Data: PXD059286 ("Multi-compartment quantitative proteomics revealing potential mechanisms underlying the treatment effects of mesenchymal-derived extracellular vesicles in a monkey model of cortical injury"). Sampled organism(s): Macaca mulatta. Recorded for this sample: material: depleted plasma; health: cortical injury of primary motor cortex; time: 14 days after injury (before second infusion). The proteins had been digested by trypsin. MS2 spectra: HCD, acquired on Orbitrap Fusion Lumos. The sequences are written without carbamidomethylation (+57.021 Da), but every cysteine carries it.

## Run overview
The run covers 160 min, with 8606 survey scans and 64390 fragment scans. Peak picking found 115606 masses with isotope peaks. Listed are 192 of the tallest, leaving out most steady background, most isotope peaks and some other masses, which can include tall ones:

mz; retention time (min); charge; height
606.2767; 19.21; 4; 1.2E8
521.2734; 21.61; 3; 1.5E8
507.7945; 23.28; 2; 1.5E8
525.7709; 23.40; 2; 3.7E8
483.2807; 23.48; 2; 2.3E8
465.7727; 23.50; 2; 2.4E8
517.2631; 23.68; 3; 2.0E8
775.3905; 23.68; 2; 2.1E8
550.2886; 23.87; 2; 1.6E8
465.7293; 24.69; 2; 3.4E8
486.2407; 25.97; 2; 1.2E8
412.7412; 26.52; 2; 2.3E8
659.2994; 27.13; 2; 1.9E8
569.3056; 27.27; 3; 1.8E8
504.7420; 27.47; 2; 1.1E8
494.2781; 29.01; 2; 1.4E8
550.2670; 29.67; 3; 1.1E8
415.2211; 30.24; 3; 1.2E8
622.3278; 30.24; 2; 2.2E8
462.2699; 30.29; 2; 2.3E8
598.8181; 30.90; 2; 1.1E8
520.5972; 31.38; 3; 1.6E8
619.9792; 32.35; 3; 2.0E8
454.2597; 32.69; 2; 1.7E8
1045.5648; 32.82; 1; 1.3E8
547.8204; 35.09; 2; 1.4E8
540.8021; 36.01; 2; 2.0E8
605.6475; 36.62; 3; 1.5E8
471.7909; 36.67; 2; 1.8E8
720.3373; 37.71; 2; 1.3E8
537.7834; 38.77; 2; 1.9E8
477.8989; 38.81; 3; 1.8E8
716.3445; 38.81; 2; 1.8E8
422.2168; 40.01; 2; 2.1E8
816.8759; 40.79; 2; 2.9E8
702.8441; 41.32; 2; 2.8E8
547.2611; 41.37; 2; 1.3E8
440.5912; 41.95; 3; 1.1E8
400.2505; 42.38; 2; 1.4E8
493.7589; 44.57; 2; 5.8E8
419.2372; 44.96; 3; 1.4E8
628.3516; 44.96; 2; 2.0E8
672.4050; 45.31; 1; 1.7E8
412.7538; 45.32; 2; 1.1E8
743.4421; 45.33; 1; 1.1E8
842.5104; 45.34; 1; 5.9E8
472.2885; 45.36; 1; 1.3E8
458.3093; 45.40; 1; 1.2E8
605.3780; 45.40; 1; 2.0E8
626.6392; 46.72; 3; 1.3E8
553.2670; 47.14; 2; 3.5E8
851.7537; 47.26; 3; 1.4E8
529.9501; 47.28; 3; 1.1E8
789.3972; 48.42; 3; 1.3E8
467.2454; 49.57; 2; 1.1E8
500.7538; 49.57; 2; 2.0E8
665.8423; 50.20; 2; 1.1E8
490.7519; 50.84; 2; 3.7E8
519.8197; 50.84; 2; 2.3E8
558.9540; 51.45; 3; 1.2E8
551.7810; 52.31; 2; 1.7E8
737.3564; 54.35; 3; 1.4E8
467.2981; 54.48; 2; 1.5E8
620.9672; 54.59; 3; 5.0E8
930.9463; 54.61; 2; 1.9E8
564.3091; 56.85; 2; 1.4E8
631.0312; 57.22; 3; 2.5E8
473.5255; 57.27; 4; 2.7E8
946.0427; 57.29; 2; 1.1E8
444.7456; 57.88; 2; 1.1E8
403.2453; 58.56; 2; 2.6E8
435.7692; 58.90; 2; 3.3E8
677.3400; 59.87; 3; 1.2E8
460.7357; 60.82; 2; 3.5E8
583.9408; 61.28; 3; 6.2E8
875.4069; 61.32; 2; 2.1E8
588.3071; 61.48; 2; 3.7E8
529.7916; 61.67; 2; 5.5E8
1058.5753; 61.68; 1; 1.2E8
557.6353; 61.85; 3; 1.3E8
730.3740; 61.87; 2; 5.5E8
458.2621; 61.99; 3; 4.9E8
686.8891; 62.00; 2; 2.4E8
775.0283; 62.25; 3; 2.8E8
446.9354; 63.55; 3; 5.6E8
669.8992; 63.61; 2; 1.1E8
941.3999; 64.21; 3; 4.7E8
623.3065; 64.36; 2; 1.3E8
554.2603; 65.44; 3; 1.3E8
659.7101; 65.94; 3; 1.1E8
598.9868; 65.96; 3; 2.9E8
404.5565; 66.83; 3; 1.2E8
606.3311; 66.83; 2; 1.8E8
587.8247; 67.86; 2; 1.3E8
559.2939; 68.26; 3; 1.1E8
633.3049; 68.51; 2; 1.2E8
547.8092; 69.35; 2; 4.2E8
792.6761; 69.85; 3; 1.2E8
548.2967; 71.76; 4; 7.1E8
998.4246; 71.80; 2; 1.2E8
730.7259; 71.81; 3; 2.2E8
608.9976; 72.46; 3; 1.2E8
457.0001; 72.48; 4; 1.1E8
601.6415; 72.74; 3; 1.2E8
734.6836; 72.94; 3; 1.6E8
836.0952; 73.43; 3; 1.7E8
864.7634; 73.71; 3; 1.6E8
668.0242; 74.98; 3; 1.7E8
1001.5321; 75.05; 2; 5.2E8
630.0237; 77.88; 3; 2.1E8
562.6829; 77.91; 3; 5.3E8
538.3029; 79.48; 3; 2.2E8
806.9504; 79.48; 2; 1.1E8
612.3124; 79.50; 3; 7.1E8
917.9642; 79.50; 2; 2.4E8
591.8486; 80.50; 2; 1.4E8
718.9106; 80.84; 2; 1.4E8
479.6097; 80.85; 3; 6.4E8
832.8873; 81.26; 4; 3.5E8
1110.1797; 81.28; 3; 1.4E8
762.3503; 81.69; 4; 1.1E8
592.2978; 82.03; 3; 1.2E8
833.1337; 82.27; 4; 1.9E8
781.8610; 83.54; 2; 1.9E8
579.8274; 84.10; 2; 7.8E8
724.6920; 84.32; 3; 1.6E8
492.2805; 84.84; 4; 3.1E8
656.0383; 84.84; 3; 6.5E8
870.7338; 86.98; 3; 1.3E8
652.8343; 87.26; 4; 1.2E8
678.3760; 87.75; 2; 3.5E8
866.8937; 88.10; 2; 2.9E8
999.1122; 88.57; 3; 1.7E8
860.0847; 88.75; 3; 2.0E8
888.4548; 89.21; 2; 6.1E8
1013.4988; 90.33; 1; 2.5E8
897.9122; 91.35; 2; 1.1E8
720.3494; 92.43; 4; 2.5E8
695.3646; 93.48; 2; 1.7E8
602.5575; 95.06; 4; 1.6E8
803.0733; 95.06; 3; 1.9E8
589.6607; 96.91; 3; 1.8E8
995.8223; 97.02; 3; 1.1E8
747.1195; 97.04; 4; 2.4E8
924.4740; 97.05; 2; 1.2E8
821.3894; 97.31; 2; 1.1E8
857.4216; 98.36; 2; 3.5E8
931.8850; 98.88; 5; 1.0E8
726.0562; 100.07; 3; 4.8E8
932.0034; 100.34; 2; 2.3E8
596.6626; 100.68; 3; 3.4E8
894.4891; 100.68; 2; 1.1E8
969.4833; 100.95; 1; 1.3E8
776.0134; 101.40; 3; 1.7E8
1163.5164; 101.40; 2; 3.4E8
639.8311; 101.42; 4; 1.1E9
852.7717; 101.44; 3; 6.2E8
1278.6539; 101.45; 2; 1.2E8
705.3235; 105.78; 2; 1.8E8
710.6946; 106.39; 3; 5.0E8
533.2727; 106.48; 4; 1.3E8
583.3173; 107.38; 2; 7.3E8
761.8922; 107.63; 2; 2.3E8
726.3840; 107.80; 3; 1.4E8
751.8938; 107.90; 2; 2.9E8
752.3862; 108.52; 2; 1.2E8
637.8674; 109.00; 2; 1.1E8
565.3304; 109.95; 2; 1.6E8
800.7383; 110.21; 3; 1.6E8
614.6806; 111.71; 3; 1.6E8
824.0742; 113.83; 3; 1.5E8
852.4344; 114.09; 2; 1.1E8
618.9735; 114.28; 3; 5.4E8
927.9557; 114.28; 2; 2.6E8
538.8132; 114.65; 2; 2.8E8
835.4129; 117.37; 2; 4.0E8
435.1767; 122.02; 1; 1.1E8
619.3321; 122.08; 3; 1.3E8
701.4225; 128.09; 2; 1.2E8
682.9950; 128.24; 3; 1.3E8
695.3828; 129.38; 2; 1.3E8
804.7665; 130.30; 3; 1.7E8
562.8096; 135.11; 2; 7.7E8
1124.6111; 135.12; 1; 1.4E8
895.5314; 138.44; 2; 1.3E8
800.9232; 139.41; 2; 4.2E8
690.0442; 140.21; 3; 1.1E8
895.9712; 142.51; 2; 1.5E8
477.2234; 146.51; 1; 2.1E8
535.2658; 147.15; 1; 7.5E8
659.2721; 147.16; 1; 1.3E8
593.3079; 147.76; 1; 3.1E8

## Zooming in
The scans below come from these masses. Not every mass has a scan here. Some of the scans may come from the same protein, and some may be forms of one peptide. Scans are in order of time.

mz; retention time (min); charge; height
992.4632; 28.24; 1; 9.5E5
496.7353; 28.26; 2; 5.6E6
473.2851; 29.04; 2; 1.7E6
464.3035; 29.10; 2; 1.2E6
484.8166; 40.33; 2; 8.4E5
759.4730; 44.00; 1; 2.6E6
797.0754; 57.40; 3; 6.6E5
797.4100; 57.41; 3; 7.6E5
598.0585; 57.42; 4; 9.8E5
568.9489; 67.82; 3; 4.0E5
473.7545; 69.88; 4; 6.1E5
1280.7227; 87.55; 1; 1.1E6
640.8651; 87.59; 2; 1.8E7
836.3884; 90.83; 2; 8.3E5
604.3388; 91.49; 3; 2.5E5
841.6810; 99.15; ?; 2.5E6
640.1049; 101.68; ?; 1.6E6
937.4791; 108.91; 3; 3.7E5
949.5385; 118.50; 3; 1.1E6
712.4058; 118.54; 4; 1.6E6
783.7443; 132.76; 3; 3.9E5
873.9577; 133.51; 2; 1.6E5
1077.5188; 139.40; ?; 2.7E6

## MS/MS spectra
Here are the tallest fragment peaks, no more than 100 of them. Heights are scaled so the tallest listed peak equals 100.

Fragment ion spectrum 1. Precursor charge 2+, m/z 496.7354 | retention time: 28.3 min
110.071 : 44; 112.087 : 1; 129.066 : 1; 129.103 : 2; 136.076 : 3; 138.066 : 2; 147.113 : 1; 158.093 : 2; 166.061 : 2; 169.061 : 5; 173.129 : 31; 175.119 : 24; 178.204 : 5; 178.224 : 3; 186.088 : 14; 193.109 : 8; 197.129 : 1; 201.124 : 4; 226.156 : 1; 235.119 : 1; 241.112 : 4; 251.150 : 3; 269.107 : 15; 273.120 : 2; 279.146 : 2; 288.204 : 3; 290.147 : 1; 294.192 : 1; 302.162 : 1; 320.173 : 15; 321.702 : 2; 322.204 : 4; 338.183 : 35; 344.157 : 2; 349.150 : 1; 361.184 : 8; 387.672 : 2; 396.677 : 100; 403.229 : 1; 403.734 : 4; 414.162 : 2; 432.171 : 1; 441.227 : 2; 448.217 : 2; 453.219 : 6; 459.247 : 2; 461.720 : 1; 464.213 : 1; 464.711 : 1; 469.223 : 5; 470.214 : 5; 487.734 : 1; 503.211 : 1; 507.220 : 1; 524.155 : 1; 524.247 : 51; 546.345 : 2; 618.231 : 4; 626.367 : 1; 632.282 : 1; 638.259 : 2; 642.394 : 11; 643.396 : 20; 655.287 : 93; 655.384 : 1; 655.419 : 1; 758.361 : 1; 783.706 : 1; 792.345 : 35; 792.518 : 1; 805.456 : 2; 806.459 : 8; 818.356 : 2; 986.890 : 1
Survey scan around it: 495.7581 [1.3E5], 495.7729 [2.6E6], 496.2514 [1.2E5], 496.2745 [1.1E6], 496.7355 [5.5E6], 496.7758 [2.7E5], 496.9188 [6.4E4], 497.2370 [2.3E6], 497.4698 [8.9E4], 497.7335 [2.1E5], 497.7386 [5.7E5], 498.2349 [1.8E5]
Identified fragments:
110.071,immonium H
112.087,immonium R-NH3
136.076,immonium Y
158.093,y1-NH3
173.129,a2
175.119,y1
201.124,b2
241.112,internal HM-CO
251.150,internal LH
269.107,internal HM
273.120,y2-NH3
290.147,y2
320.173,b3-H2O
338.183,b3
344.157,y3-NH3
361.184,y3
387.672,y6-H2O^2
396.677,y6^2
432.171,internal HMY
441.227,a4
453.219,y7^2
469.223,b4
487.734,prec-H2O^2
503.211,internal HMYA
507.220,y4-NH3
524.247,y4
632.282,b5
638.259,y5-NH3
655.287,y5
792.345,y6
818.356,b7
Suggested sequence: SLHMYADR
Estimated confidence: 0.99
Close rivals: none

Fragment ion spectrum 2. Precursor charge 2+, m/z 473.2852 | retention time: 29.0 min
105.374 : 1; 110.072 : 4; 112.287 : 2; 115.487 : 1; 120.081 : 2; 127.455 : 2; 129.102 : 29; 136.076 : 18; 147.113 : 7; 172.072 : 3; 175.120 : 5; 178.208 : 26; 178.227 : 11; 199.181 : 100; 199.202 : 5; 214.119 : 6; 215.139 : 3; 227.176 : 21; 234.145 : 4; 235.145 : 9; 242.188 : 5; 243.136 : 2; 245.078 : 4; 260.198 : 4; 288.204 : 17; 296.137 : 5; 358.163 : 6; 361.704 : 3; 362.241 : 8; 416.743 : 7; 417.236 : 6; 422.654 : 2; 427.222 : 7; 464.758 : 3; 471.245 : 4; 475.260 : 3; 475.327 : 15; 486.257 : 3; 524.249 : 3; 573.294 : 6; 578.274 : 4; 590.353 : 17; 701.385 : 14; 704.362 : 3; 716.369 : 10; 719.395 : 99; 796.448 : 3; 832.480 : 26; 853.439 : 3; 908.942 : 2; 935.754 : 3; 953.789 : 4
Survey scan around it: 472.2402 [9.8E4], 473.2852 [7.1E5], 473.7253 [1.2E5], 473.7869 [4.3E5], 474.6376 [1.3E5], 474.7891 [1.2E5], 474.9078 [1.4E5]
Identified fragments:
129.102,y1-H2O
147.113,y1
199.181,a2
215.139,internal IE-CO
227.176,b2
234.145,y2
242.188,internal LK
243.136,internal IE
245.078,internal ED
358.163,internal IED
362.241,y3
416.743,y7^2
471.245,b4
475.327,y4
486.257,internal EDLK
590.353,y5
701.385,y6-H2O
719.395,y6
832.480,y7
Suggested sequence: LIEDLKSK
Estimated confidence: 0.99
Close rivals: none

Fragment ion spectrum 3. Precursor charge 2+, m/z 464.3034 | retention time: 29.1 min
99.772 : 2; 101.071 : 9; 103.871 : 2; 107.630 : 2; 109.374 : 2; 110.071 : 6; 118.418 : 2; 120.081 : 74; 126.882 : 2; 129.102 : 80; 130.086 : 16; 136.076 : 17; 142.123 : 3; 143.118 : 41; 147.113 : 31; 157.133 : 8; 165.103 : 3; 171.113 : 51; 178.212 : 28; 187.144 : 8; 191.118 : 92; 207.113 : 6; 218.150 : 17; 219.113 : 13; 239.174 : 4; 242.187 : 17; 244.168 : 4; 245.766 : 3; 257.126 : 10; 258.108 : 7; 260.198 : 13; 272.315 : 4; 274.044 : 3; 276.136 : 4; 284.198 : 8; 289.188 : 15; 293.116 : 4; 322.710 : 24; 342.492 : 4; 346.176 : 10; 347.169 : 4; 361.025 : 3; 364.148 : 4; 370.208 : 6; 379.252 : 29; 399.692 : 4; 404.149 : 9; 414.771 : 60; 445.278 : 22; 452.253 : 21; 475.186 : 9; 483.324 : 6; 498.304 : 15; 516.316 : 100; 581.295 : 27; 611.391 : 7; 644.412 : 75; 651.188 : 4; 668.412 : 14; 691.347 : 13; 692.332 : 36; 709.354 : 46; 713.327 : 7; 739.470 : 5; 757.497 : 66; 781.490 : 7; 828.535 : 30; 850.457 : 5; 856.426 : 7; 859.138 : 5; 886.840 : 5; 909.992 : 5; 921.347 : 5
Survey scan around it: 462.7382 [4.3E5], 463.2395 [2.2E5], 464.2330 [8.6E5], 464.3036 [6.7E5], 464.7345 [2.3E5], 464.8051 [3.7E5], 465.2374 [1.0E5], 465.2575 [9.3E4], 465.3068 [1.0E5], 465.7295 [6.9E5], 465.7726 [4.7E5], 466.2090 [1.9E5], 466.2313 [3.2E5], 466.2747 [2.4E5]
Identified fragments:
101.071,immonium Q
129.102,y1-H2O
130.086,y1-NH3
143.118,a2
147.113,y1
171.113,b2
242.187,y2-H2O
257.126,internal AGQ
260.198,y2
284.198,b3
322.710,y6^2
370.208,internal AGQL
379.252,y7^2
414.771,y8^2
445.278,y4
516.316,y5
644.412,y6
668.412,b7
757.497,y7
781.490,b8
828.535,y8
Suggested sequence: VALKAGQLK
Estimated confidence: 0.99
Close rivals: none
Probably mixed in: AFQEYAAK/2 at m/z 464.23, with y2 218.150, b2 219.113, y3 289.188, y4 452.253, y5 581.295, y6 709.354, y7 856.426

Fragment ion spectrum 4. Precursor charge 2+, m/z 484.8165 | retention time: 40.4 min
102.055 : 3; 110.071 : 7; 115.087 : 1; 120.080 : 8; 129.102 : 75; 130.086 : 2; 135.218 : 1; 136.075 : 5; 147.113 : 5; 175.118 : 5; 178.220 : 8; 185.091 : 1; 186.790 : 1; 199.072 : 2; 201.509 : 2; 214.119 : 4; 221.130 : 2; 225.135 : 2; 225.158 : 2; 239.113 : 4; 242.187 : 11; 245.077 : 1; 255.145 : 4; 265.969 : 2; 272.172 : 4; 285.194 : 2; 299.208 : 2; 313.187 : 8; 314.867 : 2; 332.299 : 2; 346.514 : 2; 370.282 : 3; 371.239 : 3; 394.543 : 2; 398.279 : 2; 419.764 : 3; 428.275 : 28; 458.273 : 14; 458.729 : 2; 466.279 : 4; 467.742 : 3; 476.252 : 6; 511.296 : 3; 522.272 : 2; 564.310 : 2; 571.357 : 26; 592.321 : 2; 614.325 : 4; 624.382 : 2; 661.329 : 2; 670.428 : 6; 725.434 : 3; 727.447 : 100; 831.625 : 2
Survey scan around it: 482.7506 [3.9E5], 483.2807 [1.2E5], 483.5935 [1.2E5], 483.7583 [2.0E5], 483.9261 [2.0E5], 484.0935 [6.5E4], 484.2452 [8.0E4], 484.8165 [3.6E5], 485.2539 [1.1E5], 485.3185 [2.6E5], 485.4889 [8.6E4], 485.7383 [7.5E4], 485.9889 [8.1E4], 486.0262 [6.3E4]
Identified fragments:
175.118,y1
221.130,y4-NH3^2
225.158,b2-NH3
242.187,b2
255.145,y2-NH3
272.172,y2
285.194,internal KGV
299.208,b3
370.282,a4
371.239,y3
398.279,b4
419.764,y8-NH3^2
428.275,y8^2
458.273,y4
571.357,y5
670.428,y6
727.447,y7
Suggested sequence: IKGVISVPR
Estimated confidence: 0.99
Close rivals: none

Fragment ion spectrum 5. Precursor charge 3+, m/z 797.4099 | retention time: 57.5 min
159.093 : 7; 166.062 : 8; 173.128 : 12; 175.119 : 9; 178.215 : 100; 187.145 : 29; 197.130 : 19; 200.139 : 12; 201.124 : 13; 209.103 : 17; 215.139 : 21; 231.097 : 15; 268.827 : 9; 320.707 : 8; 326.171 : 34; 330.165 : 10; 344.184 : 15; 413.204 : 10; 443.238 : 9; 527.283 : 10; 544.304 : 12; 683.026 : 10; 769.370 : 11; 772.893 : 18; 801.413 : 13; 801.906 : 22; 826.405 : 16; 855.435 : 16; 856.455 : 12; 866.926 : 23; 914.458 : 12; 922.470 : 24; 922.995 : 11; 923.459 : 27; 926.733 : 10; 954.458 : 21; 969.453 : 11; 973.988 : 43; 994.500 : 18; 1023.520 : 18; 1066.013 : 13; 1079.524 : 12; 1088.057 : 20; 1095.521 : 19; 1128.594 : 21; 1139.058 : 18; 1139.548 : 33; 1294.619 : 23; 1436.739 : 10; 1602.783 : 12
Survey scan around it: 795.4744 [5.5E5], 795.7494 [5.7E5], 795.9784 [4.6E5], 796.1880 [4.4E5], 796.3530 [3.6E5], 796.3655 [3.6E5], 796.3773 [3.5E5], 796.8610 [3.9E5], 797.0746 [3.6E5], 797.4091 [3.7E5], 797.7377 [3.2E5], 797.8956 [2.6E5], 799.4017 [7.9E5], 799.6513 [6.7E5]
Identified fragments:
187.145,a2
197.130,b2-H2O
215.139,b2
326.171,b3-H2O
330.165,internal TEV
344.184,b3
544.304,b5
772.893,y13^2
801.413,y14^2
866.926,y15^2
914.458,y16-H2O^2
923.459,y16^2
973.988,y17^2
1023.520,y18^2
1079.524,y19-NH3^2
1088.057,y19^2
1294.619,y11
Suggested sequence: ITEVTLMGHLSCDTKEEGKIK with an M+1 precursor
Estimated confidence: 0.90
Close rivals: none

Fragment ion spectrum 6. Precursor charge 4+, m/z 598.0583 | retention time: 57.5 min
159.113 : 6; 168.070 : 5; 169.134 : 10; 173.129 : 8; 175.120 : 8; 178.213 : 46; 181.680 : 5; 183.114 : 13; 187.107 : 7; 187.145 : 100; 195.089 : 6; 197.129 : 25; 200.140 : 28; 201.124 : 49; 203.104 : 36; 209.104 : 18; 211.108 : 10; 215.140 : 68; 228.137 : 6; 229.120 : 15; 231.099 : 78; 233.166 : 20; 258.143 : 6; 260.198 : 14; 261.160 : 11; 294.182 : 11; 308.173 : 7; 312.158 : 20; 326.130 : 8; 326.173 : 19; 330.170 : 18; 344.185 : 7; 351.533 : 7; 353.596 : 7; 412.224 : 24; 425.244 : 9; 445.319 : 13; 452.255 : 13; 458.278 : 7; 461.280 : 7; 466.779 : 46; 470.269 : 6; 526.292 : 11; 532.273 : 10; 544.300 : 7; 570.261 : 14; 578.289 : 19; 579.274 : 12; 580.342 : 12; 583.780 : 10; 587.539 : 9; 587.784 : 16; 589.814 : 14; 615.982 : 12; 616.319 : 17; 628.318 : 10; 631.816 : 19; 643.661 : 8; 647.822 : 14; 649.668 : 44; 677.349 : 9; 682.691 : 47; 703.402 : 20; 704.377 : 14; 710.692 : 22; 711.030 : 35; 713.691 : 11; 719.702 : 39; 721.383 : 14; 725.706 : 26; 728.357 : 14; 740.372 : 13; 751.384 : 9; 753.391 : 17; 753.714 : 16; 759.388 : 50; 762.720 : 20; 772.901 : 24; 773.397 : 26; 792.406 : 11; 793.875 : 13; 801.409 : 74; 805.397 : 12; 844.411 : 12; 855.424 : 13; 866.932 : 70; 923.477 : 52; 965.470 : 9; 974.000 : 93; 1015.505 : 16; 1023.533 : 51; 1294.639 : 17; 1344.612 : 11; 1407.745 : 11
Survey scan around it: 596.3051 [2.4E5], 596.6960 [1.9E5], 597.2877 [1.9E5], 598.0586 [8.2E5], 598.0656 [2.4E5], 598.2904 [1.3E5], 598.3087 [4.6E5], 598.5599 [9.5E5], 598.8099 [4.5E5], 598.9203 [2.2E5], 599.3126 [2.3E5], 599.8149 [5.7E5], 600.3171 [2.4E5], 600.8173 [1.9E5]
Identified fragments:
173.129,internal VT-CO
183.114,internal VT-H2O
187.145,a2
195.089,internal GH
197.129,b2-H2O
201.124,internal VT
203.104,internal TE-CO
211.108,internal EV-H2O
215.140,b2
229.120,internal EV
231.099,internal TE
260.198,y2
308.173,internal GHL
312.158,internal TEV-H2O
326.130,internal MGH
326.173,b3-H2O
330.170,internal TEV
344.185,b3
425.244,b4-H2O
445.319,y4
466.779,y8^2
526.292,b5-H2O
544.300,b5
578.289,y15^3
615.982,y16^3
616.319,y16^3 isotope
647.822,y11^2
649.668,y17^3
682.691,y18^3
703.402,y6
704.377,y12^2
710.692,b19^3
711.030,b19^3 isotope
725.706,y19^3
759.388,y20^3
772.901,y13^2
773.397,y13^2 isotope
792.406,y14-H2O^2
801.409,y14^2
866.932,y15^2
923.477,y16^2
965.470,y17-NH3^2
974.000,y17^2
1023.533,y18^2
1294.639,y11
1407.745,y12
Suggested sequence: ITEVTLMGHLSCDTKEEGKIK
Estimated confidence: 0.99
Close rivals: none

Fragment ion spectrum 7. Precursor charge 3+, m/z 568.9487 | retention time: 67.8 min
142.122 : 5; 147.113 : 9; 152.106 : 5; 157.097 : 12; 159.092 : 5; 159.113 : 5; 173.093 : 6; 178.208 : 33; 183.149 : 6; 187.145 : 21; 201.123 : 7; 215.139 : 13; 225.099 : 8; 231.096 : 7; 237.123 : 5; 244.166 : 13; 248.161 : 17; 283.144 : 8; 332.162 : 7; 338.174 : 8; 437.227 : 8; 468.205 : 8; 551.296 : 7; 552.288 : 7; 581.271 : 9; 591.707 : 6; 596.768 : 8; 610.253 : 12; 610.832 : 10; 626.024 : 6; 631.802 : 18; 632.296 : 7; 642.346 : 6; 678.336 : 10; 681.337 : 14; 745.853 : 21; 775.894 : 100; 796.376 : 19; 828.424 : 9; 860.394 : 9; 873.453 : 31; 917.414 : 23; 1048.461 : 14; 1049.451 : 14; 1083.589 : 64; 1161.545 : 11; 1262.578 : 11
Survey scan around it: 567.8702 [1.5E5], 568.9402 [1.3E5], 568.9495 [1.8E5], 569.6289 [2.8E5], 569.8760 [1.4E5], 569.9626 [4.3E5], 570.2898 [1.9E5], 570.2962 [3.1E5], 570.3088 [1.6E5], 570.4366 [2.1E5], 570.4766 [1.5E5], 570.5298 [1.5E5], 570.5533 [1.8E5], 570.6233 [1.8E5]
Compared with scan 6, this peptide measures about 684.38 Da lighter. Shared peaks include scan 6's b2. Shifted by that mass, divided by the ion's charge: that scan's y11 to 610.253 (y5 here), y17^2 to 631.802 (y11^2 here), y18^2 to 681.337 (y12^2 here).
Identified fragments:
147.113,y1
173.093,y3-H2O^2
187.145,a2
215.139,b2
248.161,y2
581.271,y10^2
610.253,y5
631.802,y11^2
681.337,y12^2
745.853,y13^2
796.376,y14^2
860.394,y7
917.414,y8
1048.461,y9
1161.545,y10
1262.578,y11
Suggested sequence: ITEVTLMGHLSCDTK
Estimated confidence: 0.99
Close rivals: none

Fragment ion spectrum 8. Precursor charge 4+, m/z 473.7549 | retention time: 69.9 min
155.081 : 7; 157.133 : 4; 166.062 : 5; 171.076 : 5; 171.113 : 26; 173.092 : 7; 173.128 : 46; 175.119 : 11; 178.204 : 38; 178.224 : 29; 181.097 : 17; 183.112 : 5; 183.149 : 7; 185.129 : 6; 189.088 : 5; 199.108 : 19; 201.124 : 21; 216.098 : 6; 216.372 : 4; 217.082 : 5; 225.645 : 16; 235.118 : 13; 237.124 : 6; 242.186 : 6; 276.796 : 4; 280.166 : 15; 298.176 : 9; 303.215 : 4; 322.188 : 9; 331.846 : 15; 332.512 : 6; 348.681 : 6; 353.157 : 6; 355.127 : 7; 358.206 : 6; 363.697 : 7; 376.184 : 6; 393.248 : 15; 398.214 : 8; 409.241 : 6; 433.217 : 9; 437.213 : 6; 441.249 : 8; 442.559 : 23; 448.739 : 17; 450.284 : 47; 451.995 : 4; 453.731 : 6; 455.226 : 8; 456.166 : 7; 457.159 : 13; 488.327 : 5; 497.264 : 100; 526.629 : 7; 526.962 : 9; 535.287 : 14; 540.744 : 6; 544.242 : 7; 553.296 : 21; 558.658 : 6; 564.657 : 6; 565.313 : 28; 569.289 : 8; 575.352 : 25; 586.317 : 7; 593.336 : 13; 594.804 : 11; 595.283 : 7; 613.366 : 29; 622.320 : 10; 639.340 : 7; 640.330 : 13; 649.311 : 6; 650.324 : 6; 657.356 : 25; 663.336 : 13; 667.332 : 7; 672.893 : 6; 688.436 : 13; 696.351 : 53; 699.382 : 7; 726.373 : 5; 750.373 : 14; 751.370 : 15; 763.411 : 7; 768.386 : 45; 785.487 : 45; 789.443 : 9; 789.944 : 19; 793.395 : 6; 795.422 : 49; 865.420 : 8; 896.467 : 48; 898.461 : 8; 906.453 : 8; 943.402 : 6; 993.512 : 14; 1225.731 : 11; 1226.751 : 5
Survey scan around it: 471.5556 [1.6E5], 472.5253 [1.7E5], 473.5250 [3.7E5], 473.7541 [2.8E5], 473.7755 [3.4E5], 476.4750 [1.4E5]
Identified fragments:
173.092,a2
225.645,y3^2
280.166,internal PTV-H2O
298.176,internal PTV
303.215,y2
331.846,y8^3
348.681,y5^2
398.214,y6^2
448.739,y7^2
450.284,y3
497.264,y8^2
544.242,internal PTVMD
553.296,b5-H2O
565.313,y4
640.330,b6-H2O
696.351,y5
768.386,b7-H2O
795.422,y6
896.467,y7
993.512,y8
Suggested sequence: EALKESQLPTVMDFRK
Estimated confidence: 0.90
Close rivals: none
Probably mixed in: LSINTHPSQKPLSITVR/4 at m/z 473.52, with y1 175.119, b2 201.124, y5 575.352, y6 688.436, b7 763.411, y7 785.487, y11 1225.731

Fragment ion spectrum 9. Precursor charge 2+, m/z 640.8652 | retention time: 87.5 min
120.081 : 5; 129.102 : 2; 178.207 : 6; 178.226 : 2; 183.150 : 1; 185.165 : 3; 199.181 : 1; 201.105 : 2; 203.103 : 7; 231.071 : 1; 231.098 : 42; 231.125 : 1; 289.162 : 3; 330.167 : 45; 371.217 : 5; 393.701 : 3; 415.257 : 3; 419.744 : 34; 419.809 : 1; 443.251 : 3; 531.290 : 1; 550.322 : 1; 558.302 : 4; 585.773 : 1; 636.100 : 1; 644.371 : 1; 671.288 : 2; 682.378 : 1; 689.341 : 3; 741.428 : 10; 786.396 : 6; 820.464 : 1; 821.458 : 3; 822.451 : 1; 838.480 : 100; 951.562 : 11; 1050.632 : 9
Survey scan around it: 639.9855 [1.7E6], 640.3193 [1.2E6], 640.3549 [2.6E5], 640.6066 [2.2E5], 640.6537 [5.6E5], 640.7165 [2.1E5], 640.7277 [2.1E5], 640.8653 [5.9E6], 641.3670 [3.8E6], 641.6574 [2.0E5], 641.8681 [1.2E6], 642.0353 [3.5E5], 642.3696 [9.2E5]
Identified fragments:
203.103,a2
231.098,b2
289.162,y2
330.167,b3
371.217,y6^2
415.257,a4
419.744,y7^2
443.251,b4
531.290,y4
550.322,internal PPLIE
644.371,y5
741.428,y6
820.464,y7-H2O
821.458,y7-NH3
838.480,y7
951.562,y8
1050.632,y9
Suggested sequence: TEVIPPLIENR
Estimated confidence: 0.99
Close rivals: none

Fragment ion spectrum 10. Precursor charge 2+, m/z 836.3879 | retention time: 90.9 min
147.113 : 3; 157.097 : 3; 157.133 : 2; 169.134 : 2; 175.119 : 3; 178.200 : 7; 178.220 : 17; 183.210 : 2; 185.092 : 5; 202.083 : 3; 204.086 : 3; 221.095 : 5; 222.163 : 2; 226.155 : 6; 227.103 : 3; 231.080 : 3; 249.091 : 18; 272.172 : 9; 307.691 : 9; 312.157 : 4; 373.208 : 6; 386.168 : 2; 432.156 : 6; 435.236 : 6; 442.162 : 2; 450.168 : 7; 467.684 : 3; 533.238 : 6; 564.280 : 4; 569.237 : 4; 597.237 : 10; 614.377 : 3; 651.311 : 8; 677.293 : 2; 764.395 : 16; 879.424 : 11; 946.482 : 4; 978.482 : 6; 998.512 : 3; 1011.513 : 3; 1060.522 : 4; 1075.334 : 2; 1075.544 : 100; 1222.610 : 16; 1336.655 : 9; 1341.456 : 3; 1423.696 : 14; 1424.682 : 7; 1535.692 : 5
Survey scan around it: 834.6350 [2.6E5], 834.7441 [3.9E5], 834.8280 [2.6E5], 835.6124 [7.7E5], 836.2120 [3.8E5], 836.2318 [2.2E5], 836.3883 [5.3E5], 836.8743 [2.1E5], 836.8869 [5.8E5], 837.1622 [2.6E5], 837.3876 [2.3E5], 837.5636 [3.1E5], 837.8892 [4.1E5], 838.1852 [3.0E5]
Identified fragments:
175.119,y1
185.092,b2-CH4SO
202.083,internal SN
221.095,a2
231.080,b2-H2O
249.091,b2
272.172,y2
312.157,internal PVD
386.168,b4-CH4SO
432.156,b4-H2O
435.236,y3
450.168,b4
533.238,b5-CH4SO
564.280,y4
569.237,a5
597.237,b5
651.311,y5
764.395,y6
879.424,y7
978.482,y8
1075.544,y9
1222.610,y10
1336.655,y11
1423.696,y12
Suggested sequence: M(+15.99)TSNFPVDLSEYPR
Estimated confidence: 0.99
Close rivals: none

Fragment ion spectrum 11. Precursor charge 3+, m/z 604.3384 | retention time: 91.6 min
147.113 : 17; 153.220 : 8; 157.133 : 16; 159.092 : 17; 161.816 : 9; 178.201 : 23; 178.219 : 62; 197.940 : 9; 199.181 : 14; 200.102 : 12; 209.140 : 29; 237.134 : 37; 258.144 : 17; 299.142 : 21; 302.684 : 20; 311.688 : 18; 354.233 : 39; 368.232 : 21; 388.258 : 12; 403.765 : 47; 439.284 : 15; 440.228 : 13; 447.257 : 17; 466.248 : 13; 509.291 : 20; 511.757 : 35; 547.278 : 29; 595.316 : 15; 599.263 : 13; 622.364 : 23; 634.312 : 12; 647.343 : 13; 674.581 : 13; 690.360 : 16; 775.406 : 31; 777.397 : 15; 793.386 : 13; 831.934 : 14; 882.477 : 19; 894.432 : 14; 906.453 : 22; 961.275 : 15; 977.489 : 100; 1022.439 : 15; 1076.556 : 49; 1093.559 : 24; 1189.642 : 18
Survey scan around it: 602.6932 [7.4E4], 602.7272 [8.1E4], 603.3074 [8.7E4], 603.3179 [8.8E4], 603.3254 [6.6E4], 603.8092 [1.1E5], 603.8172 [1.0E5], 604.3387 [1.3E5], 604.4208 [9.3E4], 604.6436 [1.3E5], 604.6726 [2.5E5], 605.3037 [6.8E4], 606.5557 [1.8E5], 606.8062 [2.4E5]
Identified fragments:
147.113,y1
159.092,immonium W
209.140,a2
237.134,b2
258.144,y2-NH3
302.684,b6-H2O^2
311.688,b6^2
368.232,b7^2
388.258,y3
509.291,b5
595.316,y10^2
622.364,b6
775.406,y6
906.453,y7
977.489,y8
1076.556,y9
1189.642,y10
Suggested sequence: HVGSKLIVAMNSWLQK
Estimated confidence: 0.99
Close rivals: none

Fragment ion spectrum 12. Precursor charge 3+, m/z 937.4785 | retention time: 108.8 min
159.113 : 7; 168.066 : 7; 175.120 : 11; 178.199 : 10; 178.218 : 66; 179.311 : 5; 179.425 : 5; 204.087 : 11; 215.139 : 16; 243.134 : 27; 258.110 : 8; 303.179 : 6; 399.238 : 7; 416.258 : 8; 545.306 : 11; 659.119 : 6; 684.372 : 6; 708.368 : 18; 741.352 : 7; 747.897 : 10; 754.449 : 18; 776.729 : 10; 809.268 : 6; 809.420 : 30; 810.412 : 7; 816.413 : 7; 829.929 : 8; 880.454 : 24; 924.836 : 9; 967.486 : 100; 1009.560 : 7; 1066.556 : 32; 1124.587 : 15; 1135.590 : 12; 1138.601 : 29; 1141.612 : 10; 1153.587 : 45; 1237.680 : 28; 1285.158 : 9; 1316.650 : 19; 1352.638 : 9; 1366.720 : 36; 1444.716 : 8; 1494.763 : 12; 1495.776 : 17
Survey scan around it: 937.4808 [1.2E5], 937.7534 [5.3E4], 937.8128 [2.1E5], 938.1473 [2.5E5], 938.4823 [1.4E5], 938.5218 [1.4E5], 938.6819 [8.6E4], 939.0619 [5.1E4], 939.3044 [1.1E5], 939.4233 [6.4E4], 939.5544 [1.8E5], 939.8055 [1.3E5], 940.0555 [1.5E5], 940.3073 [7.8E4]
Identified fragments:
175.120,y1
215.139,a2
243.134,b2
258.110,internal EQ
303.179,y2
399.238,y3-NH3
416.258,y3
545.306,y4
708.368,y5
747.897,b13^2
754.449,b6
809.420,y6
880.454,y7
967.486,y8
1009.560,b9
1066.556,y9
1135.590,y10-H2O
1138.601,b10
1153.587,y10
1237.680,b11
1316.650,y11
1366.720,b12
1444.716,y12
Suggested sequence: LELELRPTGEVEQYSVSATYELQR
Estimated confidence: 0.99
Close rivals: none

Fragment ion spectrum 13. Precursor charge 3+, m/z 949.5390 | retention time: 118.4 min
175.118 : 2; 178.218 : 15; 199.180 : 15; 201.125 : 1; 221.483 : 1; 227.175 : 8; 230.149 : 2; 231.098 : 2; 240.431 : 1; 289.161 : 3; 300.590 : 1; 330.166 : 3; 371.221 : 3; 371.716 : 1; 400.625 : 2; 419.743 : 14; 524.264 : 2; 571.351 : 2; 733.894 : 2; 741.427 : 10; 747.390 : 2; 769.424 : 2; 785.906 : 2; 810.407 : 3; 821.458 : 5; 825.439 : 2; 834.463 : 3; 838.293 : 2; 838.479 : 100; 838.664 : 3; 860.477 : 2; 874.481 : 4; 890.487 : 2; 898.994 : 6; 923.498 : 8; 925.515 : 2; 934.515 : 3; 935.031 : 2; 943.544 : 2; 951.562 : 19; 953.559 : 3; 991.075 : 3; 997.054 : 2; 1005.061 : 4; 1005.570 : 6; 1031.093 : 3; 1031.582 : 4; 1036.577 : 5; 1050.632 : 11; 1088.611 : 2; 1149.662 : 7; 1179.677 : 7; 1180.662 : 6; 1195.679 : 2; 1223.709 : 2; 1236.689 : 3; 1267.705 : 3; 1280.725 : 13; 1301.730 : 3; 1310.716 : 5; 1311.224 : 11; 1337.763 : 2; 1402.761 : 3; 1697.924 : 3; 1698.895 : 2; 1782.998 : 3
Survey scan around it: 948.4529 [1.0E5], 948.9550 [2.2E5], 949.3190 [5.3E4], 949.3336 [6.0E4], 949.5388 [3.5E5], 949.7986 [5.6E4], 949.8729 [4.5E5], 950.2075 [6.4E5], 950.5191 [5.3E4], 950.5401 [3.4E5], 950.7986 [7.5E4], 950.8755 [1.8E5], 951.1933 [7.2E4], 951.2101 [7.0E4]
Identified fragments: none made
Suggested sequence: unknown

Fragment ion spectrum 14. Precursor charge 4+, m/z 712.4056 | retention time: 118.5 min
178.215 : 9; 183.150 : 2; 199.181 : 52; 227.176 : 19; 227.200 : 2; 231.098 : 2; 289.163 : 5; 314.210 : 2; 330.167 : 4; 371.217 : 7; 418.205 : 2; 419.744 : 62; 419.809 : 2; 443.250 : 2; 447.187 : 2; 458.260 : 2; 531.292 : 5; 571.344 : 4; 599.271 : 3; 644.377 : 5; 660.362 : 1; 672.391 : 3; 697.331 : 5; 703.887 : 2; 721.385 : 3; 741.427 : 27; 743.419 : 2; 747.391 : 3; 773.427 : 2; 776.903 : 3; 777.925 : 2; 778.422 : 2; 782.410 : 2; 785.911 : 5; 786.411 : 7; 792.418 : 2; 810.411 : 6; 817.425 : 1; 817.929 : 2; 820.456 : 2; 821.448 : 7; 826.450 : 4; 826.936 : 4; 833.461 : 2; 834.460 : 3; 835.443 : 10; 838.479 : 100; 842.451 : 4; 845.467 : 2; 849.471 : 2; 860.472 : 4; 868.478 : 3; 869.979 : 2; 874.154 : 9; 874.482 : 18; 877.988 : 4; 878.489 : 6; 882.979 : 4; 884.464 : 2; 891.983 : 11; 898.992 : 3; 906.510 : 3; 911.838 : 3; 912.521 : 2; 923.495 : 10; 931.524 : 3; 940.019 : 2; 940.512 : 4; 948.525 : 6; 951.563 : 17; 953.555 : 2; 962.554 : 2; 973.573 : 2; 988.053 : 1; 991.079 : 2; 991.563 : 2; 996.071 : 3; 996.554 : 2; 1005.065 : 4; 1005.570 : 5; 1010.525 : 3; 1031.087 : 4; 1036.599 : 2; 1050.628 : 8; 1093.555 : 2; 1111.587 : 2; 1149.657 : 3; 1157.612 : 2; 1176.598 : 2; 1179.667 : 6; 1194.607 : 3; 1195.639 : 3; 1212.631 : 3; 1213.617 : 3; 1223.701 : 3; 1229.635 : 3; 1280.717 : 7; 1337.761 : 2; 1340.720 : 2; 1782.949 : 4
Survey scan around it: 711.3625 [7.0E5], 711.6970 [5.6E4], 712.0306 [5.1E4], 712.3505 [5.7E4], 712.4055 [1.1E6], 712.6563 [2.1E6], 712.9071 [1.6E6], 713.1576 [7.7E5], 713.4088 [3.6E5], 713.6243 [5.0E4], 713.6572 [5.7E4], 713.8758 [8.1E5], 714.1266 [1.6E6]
Identified fragments: none made
Suggested sequence: unidentified

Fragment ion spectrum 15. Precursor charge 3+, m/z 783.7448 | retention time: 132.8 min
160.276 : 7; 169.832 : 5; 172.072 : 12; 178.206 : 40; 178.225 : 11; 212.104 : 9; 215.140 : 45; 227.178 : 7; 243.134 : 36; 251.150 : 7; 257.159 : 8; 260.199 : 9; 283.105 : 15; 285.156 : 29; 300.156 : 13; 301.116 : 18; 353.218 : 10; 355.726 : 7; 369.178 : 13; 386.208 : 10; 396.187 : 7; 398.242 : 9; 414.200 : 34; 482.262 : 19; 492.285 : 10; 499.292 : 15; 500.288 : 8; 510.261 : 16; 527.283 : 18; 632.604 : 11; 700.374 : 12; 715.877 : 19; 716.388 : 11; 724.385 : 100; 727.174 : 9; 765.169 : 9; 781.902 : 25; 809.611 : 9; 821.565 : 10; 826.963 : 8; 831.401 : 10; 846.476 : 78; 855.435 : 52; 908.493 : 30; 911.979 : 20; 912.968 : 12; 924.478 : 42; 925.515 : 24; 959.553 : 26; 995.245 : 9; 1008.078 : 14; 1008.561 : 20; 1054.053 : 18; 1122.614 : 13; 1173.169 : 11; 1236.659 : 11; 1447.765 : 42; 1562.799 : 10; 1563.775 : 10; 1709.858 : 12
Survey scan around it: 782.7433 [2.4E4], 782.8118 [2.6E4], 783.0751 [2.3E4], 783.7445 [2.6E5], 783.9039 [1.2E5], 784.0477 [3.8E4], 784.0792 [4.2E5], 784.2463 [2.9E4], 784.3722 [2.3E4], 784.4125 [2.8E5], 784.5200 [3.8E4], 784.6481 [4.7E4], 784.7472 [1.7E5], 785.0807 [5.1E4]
Identified fragments:
172.072,internal GN
212.104,internal PN
215.140,a2
227.178,internal LI
243.134,b2
260.199,y2
283.105,internal EGN-H2O
285.156,internal GNL
300.156,b3
301.116,internal EGN
396.187,b4-H2O
398.242,internal GNLI
414.200,b4
492.285,y4
499.292,a5
510.261,b5-NH3
527.283,b5
700.374,internal PKETML
715.877,y12-NH3^2
724.385,y12^2
781.902,y13^2
846.476,y7
855.435,y14^2
911.979,y15^2
959.553,y8
1054.053,y18^2
1122.614,y9
1236.659,y10
1447.765,y12
1562.799,y13
1709.858,y14
Suggested sequence: IEGNLIFDPNNYLPKETMLK
Estimated confidence: 0.99
Close rivals: none

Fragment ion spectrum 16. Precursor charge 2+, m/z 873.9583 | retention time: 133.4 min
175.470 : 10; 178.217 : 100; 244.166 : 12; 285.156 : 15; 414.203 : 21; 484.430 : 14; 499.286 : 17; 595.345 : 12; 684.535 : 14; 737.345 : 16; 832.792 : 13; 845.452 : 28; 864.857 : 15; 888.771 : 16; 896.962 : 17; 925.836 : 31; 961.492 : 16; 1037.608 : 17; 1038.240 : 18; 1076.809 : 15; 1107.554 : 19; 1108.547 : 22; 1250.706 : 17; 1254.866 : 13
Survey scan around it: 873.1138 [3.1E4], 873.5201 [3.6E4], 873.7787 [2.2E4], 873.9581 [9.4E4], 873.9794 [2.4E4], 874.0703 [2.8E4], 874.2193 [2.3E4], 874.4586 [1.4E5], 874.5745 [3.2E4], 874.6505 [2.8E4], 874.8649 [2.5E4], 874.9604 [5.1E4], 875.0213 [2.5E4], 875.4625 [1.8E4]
Against scan 15, the neutral mass is about 602.31 Da lighter. Recurring here: that scan's b4. Shifted by that mass: that scan's y7 to 244.166 (y2 here), y12 to 845.452 (y7 here), y14 to 1107.554 (y9 here).
Identified fragments:
244.166,y2
414.203,b4
845.452,y7
1107.554,y9
Suggested sequence: IEGNLIFDPNNYLPK
Estimated confidence: 0.90
Close rivals: none

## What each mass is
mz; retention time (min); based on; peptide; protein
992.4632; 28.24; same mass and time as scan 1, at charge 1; SLHMYADR; APOB
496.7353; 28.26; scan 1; SLHMYADR; APOB
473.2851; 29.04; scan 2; LIEDLKSK; APOB
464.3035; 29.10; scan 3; VALKAGQLK; APOB
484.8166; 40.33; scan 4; IKGVISVPR; APOB
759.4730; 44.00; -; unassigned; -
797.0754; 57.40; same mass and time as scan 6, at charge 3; ITEVTLMGHLSCDTKEEGKIK; APOB
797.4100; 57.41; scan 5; ITEVTLMGHLSCDTKEEGKIK with an M+1 precursor; APOB
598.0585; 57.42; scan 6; ITEVTLMGHLSCDTKEEGKIK; APOB
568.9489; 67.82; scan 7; ITEVTLMGHLSCDTK; APOB
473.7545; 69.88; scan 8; EALKESQLPTVMDFRK; APOB
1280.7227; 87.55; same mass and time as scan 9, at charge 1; TEVIPPLIENR; APOB
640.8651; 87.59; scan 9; TEVIPPLIENR; APOB
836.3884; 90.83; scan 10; M(+15.99)TSNFPVDLSEYPR; APOB
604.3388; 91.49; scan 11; HVGSKLIVAMNSWLQK; APOB
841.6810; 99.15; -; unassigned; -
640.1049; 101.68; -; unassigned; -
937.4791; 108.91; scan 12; LELELRPTGEVEQYSVSATYELQR; APOB
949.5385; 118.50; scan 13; unassigned; -
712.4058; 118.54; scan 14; unassigned; -
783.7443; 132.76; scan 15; IEGNLIFDPNNYLPKETMLK; APOB
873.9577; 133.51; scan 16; IEGNLIFDPNNYLPK; APOB
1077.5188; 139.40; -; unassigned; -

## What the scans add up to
- Scans 1, 2, 3, 4, 5, 6, 7, 8, 9, 10, 11, 12, 15 and 16: 13 peptides of Apolipoprotein B-100 (APOB, F7CEU1). These scans cover residues 613-628, 651-670, 757-764, 911-919, 946-956, 997-1020, 1097-1124, 1185-1206 and 1221-1236 of its 4555 residues.